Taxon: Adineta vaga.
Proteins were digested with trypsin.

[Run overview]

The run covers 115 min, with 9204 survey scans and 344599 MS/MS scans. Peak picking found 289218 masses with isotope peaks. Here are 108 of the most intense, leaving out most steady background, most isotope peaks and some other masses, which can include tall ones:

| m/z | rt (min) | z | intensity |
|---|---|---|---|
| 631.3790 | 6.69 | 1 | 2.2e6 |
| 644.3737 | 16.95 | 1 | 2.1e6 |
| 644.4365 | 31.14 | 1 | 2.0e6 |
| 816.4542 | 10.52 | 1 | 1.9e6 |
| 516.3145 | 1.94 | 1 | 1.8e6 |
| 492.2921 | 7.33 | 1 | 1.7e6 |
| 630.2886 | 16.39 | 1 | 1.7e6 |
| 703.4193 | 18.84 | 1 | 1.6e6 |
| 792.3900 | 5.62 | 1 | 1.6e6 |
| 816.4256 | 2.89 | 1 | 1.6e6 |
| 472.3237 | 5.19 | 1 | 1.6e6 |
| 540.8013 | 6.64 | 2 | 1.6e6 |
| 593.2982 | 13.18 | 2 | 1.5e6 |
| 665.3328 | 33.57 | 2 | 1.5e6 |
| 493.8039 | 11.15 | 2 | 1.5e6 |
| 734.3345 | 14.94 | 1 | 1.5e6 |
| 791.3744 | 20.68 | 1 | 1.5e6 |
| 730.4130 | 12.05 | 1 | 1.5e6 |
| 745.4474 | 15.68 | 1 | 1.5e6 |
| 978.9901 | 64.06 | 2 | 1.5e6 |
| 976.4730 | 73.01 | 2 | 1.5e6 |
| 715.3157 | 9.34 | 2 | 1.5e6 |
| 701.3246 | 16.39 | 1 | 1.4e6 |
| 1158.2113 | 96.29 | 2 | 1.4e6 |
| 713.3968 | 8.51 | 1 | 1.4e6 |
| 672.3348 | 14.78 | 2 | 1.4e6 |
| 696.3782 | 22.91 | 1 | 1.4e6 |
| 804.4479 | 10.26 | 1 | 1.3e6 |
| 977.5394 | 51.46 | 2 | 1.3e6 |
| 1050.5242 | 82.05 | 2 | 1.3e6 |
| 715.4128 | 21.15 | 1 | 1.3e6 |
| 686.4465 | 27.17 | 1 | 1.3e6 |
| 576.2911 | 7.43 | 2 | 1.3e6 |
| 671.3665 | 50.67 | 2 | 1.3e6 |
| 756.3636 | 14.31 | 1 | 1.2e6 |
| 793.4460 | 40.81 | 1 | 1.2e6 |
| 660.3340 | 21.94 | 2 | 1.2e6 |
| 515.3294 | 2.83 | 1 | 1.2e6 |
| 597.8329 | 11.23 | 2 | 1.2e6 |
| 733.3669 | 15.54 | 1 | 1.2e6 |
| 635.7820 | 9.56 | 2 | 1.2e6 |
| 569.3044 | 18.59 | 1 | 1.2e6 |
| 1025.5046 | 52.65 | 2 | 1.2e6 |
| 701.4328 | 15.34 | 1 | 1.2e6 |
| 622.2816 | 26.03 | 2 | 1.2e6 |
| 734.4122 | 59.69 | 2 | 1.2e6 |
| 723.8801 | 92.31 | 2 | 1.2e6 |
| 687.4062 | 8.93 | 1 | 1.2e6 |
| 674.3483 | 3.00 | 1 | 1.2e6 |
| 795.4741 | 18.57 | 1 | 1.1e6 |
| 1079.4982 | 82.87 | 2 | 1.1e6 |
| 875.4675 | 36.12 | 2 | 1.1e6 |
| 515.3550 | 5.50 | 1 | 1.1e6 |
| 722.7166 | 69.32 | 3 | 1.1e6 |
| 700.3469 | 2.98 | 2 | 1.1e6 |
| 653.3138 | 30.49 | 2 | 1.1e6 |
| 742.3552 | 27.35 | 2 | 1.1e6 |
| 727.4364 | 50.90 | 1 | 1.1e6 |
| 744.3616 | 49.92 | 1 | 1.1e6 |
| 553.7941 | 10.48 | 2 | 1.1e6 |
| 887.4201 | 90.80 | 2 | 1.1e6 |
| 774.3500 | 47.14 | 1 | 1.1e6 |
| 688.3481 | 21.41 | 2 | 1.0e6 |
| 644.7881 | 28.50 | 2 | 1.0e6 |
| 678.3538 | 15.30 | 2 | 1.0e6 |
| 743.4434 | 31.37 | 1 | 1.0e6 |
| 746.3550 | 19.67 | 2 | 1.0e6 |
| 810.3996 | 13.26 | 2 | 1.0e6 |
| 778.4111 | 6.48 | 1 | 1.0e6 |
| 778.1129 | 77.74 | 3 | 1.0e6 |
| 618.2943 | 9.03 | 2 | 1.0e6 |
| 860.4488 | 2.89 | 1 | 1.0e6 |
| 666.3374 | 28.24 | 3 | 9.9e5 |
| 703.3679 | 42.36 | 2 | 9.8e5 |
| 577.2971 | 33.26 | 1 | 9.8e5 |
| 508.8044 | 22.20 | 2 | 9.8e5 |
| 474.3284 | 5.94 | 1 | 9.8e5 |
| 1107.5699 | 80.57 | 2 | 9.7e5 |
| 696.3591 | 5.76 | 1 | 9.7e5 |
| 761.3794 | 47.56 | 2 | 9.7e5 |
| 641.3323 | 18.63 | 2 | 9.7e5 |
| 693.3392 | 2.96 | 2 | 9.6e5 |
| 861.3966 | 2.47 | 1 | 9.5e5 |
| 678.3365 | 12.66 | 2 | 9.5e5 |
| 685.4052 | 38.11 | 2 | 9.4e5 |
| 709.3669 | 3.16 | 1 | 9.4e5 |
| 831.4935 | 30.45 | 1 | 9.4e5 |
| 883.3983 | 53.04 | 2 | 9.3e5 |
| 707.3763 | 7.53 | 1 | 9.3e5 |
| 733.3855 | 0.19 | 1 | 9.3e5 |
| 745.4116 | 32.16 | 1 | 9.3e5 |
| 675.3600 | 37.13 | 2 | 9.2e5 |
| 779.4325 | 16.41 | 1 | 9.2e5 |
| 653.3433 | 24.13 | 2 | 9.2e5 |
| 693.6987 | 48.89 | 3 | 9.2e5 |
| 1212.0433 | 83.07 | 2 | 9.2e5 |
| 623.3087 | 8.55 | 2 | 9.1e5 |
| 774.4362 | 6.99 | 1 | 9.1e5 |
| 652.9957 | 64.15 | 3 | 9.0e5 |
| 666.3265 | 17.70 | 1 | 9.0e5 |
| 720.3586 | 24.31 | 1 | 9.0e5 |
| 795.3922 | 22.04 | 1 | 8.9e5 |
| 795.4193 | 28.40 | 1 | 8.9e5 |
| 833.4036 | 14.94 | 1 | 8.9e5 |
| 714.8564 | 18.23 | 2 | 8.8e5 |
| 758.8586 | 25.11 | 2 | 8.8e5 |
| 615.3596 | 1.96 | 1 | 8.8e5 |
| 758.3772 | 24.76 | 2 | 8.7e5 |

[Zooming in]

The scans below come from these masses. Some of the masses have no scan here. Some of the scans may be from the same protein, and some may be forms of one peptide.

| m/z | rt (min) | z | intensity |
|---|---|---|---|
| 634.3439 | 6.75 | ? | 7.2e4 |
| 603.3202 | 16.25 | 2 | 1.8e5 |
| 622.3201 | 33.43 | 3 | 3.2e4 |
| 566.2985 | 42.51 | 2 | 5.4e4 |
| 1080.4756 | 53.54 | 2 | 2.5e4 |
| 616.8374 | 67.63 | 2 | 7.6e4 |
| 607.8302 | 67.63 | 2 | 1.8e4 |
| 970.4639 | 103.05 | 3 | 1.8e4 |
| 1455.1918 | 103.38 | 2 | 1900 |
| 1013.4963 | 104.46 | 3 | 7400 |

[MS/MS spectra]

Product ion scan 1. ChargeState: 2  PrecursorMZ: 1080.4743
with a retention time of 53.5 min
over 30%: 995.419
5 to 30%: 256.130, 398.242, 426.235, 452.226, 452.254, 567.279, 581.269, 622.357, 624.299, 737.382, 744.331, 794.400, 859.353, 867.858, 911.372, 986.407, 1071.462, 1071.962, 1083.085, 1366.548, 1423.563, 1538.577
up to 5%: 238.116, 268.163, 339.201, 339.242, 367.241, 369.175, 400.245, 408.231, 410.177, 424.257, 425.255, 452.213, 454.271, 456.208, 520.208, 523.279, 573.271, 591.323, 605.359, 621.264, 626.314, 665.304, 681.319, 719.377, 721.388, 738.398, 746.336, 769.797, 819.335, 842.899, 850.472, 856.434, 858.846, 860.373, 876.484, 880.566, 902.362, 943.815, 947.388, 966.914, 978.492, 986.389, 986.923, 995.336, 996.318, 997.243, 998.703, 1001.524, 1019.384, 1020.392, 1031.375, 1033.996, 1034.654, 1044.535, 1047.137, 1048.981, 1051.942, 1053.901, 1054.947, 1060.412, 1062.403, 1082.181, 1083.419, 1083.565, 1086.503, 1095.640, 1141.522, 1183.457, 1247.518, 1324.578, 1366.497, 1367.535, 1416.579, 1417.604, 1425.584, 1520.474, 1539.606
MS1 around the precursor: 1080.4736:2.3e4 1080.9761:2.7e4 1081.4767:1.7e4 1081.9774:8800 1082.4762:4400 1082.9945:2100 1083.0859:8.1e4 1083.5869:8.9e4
Top candidate: GIPASPVNGPSYC(cam)DYEYDR
Confidence in the match: near certain
Protein: beta-N-acetylhexosaminidase (XAT740_LOCUS10999, A0A814DLT1, Adineta ricciae)
Fragment annotation: y7 (1020.39), y8 (1183.46), y10 (1367.54), y12 (1538.58), y12++ (769.80), y13++ (819.34), y14++ (867.86), y15++ (911.37), y17++ (995.42), y18++ (1051.94), b3 (268.16), b4 (339.20), b5 (426.24), b6 (523.28), b7 (622.36), y14-H2O++ (858.85), y14-NH3++ (859.35), y15-H2O++ (902.36), y17-H2O++ (986.41), y17-NH3++ (986.92), b5-H2O (408.23), b8-NH3 (719.38), a5 (398.24), parent-H2O++ (1071.46), parent-NH3++ (1071.96), PAS internal (256.13), PASPV internal (452.25)

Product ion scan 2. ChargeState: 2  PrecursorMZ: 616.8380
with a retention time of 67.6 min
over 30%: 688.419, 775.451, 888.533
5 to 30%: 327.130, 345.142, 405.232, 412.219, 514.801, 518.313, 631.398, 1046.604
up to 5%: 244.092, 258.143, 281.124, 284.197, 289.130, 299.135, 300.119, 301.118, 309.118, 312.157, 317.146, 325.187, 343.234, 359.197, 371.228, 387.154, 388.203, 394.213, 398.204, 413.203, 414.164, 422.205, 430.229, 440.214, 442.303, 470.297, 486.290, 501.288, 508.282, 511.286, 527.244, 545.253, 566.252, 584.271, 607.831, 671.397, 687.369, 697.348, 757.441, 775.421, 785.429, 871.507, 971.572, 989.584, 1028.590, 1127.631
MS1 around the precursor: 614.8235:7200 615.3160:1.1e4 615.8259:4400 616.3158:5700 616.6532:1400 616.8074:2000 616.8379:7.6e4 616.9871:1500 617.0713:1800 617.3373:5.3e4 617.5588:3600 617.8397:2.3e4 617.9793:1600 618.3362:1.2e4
Top candidate: DAGTISGLIVMR
Confidence in the match: near certain
Protein: Endoplasmic reticulum chaperone BIP (BJG266_LOCUS512, A0A813MKX9, Adineta steineri)
Fragment annotation: y3 (405.23), y4 (518.31), y5 (631.40), y6 (688.42), y7 (775.45), y8 (888.53), y9 (989.58), y10 (1046.60), b3 (244.09), b4 (345.14), b6 (545.25), y2-NH3 (289.13), y3-NH3 (388.20), y4-NH3 (501.29), y6-NH3 (671.40), y7-H2O (757.44), y8-NH3 (871.51), y9-H2O (971.57), y9-H2O++ (486.29), y10-H2O (1028.59), y10-H2O++ (514.80), b4-H2O (327.13), b5-H2O (440.21), b6-H2O (527.24), b7-H2O (584.27), b8-H2O (697.35), a4 (317.15), parent-H2O++ (607.83), ISG internal (258.14), GLI internal (284.20), ISGL internal (371.23)

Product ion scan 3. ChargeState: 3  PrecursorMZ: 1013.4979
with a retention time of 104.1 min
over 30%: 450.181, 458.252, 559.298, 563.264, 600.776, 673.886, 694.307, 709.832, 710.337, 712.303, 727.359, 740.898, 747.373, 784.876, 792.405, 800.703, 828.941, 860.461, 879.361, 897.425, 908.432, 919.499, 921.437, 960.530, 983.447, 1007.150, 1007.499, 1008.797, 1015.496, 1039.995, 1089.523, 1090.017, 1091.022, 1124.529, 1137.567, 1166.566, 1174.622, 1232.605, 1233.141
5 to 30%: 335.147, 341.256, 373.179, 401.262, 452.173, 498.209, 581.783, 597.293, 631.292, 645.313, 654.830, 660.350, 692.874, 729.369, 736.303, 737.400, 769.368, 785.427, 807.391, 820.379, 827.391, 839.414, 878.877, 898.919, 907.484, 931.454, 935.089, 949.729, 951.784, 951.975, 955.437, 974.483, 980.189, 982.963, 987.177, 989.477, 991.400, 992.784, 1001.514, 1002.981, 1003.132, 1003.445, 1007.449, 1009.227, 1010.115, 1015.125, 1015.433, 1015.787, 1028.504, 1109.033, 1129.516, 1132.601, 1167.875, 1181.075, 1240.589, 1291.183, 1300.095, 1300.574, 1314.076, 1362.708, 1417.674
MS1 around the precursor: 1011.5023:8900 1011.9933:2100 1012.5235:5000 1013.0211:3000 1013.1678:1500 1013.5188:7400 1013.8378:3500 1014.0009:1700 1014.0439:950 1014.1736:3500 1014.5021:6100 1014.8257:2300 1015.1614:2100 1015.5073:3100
Top candidate: KLVVGGEAC(cam)MWGEFIDATNVISTTWPR via the M+1 peak
Confidence in the match: toss-up
Protein: beta-N-acetylhexosaminidase (XAT740_LOCUS10999, A0A814DLT1, Adineta ricciae), if the peptide is right
Fragment annotation: y3 (458.25), y4 (559.30), y5 (660.35), y6 (747.37), y7 (860.46), y10 (1174.62), y13++ (737.40), b3 (341.26), b13 (1417.67), b15++ (839.41), b18++ (982.96), b19++ (1040.00), b20++ (1089.52), y6-H2O (729.37), b10-NH3 (1028.50), b21-NH3++ (1137.57), b22-NH3++ (1181.08), parent-H2O+++ (1007.15), parent-NH3+++ (1007.50), b20++ isotope (1090.02)

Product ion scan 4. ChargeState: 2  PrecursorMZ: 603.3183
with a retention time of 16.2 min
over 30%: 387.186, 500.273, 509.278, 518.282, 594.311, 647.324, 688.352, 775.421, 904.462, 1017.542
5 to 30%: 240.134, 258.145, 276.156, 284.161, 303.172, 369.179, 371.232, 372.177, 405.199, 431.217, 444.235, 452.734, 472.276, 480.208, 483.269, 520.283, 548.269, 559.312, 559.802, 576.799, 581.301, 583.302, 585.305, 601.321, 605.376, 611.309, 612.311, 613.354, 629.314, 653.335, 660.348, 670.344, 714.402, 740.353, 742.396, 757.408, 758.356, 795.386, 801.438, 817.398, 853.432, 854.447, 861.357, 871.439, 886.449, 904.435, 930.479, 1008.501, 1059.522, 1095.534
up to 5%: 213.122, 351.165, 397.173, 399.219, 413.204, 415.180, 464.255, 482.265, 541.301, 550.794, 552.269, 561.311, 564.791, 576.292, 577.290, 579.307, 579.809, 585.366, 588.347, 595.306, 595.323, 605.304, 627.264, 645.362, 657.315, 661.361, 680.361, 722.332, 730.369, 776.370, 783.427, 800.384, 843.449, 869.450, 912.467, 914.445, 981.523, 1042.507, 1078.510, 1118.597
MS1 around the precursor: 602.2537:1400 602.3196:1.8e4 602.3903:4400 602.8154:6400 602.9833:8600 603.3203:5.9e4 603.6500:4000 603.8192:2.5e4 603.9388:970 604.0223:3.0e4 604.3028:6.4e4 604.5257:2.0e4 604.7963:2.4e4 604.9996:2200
Top candidate: STIEKEIEEK
Confidence in the match: near certain
Protein: Endoplasmic reticulum chaperone BIP (BJG266_LOCUS512, A0A813MKX9, Adineta steineri)
Fragment annotation: y2 (276.16), y3 (405.20), y4 (518.28), y5 (647.32), y6 (775.42), y7 (904.46), y7++ (452.73), y8 (1017.54), y8++ (509.28), y9 (1118.60), y9++ (559.80), b4 (431.22), b5 (559.31), b6 (688.35), b7 (801.44), b8 (930.48), b9 (1059.52), y2-H2O (258.15), y3-H2O (387.19), y4-H2O (500.27), y5-H2O (629.31), y6-H2O (757.41), y7-H2O (886.45), y9-H2O++ (550.79), b3-H2O (284.16), b4-H2O (413.20), b5-H2O (541.30), b6-H2O (670.34), b7-H2O (783.43), b8-H2O (912.47), parent-H2O++ (594.31), IEK internal (371.23), EIE internal (372.18), TIEK internal (472.28)

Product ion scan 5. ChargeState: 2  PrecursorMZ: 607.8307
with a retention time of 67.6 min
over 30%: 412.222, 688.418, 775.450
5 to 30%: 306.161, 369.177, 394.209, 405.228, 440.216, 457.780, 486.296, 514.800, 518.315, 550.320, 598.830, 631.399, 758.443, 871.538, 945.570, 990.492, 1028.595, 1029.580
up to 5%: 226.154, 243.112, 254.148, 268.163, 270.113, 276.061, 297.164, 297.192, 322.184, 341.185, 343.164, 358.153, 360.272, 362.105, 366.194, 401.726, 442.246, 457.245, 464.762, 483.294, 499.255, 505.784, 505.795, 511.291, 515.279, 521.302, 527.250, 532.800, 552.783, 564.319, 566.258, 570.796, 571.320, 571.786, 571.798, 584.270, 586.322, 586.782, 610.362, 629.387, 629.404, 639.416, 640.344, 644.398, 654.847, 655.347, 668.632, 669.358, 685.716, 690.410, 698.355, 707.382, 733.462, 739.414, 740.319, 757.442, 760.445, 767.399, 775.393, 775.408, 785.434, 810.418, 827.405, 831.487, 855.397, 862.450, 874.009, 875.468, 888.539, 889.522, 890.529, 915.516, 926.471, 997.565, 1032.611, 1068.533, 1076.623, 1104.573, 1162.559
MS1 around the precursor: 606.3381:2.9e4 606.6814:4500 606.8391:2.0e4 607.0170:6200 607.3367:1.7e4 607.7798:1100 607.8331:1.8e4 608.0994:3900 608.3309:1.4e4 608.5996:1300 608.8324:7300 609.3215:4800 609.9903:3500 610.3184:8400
Against scan 2, this peptide measures about 18.01 Da lighter. The peaks in common include scan 2's y3, y4, y5, y6, y7 and y8. Moved by the same mass: scan 2's b6 to 527.25, y10 to 1028.60.
Top candidate: DAGT(-h2o)ISGLIVMR
Confidence in the match: very likely
Protein: Endoplasmic reticulum chaperone BIP (BJG266_LOCUS512, A0A813MKX9, Adineta steineri)
Fragment annotation: y2 (306.16), y3 (405.23), y4 (518.32), y5 (631.40), y6 (688.42), y7 (775.45), y8 (888.54), y9++ (486.30), y10 (1028.60), y10++ (514.80), y11++ (550.32), b5 (440.22), b6 (527.25), b7 (584.27), y7-H2O (757.44), y10-H2O++ (505.80), b7-H2O (566.26), a5 (412.22), a6 (499.26), parent-H2O++ (598.83), GT(-h2o)IS internal (341.19)

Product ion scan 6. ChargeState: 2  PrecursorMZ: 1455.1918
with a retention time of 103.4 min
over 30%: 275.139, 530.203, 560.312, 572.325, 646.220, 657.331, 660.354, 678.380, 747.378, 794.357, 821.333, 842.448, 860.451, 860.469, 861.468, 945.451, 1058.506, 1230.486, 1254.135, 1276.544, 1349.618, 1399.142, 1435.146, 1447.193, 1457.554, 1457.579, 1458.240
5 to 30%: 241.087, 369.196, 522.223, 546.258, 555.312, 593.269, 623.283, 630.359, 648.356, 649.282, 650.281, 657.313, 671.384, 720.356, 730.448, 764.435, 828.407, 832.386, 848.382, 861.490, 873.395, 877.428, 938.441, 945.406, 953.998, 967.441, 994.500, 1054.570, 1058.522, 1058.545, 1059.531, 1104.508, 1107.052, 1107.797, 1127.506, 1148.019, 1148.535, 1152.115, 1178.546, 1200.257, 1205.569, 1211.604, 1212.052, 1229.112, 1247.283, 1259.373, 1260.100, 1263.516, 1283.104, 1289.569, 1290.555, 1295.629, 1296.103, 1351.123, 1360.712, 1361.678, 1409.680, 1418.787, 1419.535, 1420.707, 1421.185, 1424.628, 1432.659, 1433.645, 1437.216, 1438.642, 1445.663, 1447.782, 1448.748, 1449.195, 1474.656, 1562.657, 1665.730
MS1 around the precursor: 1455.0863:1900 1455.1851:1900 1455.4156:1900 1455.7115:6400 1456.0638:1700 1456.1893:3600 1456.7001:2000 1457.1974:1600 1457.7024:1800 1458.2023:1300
Top candidate: LVVGGEAC(cam)MWGEFIDATNVISTTWPR
Confidence in the match: toss-up
Protein: beta-N-acetylhexosaminidase (XAT740_LOCUS10999, A0A814DLT1, Adineta ricciae), if the peptide is right
Fragment annotation: y5 (660.35), y6 (747.38), y7 (860.47), y12 (1360.71), b6 (555.31), b12 (1289.57), y7-H2O (842.45)

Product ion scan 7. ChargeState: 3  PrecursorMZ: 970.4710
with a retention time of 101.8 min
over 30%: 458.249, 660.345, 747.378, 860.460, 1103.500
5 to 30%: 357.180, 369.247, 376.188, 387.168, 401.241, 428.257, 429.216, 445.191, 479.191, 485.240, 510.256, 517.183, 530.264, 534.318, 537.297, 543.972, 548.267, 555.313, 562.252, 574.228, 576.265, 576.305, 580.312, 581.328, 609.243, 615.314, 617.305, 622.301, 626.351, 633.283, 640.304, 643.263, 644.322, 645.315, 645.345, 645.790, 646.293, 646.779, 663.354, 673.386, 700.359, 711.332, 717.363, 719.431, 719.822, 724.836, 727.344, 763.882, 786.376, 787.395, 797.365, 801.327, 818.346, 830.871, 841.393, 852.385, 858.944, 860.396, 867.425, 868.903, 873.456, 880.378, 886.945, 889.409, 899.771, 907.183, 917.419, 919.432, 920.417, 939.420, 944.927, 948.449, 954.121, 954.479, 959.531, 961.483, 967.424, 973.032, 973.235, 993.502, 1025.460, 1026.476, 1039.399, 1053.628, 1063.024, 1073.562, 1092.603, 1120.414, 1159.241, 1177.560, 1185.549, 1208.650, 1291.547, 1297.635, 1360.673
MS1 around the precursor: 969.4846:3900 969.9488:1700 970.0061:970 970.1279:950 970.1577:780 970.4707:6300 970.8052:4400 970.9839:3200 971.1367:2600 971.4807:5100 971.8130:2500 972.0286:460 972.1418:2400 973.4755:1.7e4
Top candidate: LVVGGEAC(cam)MWGEFIDATNVISTTWPR
Confidence in the match: near certain
Protein: beta-N-acetylhexosaminidase (XAT740_LOCUS10999, A0A814DLT1, Adineta ricciae)
Fragment annotation: y3 (458.25), y5 (660.35), y6 (747.38), y7 (860.46), y8 (959.53), y9 (1073.56), y9++ (537.30), y12 (1360.67), b4 (369.25), b6 (555.31), b7 (626.35), b8 (786.38), b9 (917.42), b10 (1103.50), FID internal (376.19), VIST internal (401.24)

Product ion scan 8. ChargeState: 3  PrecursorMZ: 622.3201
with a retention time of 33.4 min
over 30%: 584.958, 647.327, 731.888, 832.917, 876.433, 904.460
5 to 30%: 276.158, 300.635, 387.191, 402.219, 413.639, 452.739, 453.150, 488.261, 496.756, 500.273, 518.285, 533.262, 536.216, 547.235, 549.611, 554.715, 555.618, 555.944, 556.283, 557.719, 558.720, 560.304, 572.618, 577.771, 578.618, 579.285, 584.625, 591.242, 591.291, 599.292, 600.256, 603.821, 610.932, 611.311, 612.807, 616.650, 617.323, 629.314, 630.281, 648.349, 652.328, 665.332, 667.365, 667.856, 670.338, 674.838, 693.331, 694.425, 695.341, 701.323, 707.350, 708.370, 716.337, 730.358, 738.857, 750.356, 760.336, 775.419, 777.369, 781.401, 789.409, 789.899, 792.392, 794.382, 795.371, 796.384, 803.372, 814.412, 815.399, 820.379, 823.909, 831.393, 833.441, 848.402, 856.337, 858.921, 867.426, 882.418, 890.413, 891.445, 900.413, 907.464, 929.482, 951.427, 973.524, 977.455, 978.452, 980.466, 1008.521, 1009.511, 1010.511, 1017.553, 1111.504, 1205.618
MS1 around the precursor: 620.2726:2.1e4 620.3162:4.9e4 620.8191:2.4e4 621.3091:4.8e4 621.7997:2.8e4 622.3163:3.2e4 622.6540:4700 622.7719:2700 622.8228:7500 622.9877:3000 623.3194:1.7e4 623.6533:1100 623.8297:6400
Against scan 4, the neutral mass is about 659.32 Da heavier. Shared peaks include scan 4's y2, y4, y5, y6, y7, y7++ and y8.
Top candidate: LSSDEKSTIEKEIEEK
Confidence in the match: near certain
Protein: Endoplasmic reticulum chaperone BIP (BJG266_LOCUS512, A0A813MKX9, Adineta steineri)
Fragment annotation: y2 (276.16), y4 (518.29), y5 (647.33), y6 (775.42), y7 (904.46), y7++ (452.74), y8 (1017.55), y10 (1205.62), y11++ (667.37), y12++ (731.89), y13++ (789.41), y14++ (832.92), y15++ (876.43), y15+++ (584.63), b8 (848.40), y3-H2O (387.19), y4-H2O (500.27), y5-H2O (629.31), y14-H2O++ (823.91), y15-H2O++ (867.43), b12-H2O++ (665.33), parent-NH3+++ (616.65), y15+++ isotope (584.96)

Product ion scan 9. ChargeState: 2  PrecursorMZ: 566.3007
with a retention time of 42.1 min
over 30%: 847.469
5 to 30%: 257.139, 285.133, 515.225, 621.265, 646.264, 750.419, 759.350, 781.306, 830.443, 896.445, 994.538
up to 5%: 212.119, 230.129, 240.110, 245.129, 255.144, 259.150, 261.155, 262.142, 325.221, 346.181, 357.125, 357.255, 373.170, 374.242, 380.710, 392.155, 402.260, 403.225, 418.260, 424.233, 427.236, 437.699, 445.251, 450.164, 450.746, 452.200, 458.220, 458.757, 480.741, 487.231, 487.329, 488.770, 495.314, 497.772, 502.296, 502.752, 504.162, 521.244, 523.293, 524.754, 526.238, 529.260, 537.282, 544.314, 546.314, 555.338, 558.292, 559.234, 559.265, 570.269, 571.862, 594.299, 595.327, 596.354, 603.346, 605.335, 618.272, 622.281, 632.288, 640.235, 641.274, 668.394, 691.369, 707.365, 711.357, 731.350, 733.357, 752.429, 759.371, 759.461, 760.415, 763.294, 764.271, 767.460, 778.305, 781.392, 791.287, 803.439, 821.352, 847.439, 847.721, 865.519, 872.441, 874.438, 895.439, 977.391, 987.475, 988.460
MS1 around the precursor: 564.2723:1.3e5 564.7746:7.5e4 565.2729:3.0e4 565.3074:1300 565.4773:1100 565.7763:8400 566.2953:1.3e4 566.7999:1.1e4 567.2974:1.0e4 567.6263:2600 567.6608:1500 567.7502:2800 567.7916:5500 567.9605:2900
Top candidate: HFPFTVIDR
Confidence in the match: near certain
Protein: Endoplasmic reticulum chaperone BIP (BJG266_LOCUS512, A0A813MKX9, Adineta steineri)
Fragment annotation: y3 (403.23), y4 (502.30), y5 (603.35), y6 (750.42), y7 (847.47), y7++ (424.23), y8 (994.54), y8++ (497.77), b2 (285.13), b4 (529.26), y7-NH3 (830.44), y8-H2O++ (488.77), b6-H2O (711.36), a2 (257.14), FP internal (245.13)

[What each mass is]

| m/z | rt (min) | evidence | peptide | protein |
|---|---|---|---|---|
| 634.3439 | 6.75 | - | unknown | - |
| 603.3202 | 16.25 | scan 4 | STIEKEIEEK | Endoplasmic reticulum chaperone BIP (A0A813MKX9) |
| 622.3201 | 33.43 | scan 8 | LSSDEKSTIEKEIEEK | Endoplasmic reticulum chaperone BIP (A0A813MKX9) |
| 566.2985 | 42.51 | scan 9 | HFPFTVIDR | Endoplasmic reticulum chaperone BIP (A0A813MKX9) |
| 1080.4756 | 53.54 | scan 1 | GIPASPVNGPSYC(cam)DYEYDR | beta-N-acetylhexosaminidase (A0A814DLT1) |
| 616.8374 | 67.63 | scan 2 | DAGTISGLIVMR | Endoplasmic reticulum chaperone BIP (A0A813MKX9) |
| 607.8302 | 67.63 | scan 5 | DAGT(-h2o)ISGLIVMR | Endoplasmic reticulum chaperone BIP (A0A813MKX9) |
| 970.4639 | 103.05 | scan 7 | LVVGGEAC(cam)MWGEFIDATNVISTTWPR | beta-N-acetylhexosaminidase (A0A814DLT1) |
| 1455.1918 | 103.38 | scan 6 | LVVGGEAC(cam)MWGEFIDATNVISTTWPR (uncertain) | beta-N-acetylhexosaminidase (A0A814DLT1), if the peptide is right |
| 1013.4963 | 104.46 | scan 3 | KLVVGGEAC(cam)MWGEFIDATNVISTTWPR via the M+1 peak (only a guess) | beta-N-acetylhexosaminidase (A0A814DLT1), if the peptide is right |

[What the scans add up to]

- Scans 1 and 7: 2 peptides of beta-N-acetylhexosaminidase (XAT740_LOCUS10999, A0A814DLT1, Adineta ricciae). These scans cover residues 1458-1483 and 1518-1536 of its 1536 residues. Scans 3 and 6 may belong here too.
- Scans 2, 4, 5, 8 and 9: 4 peptides of Endoplasmic reticulum chaperone BIP (BJG266_LOCUS512, A0A813MKX9, Adineta steineri). These scans cover residues 117-125, 188-199 and 588-603 of its 661 residues.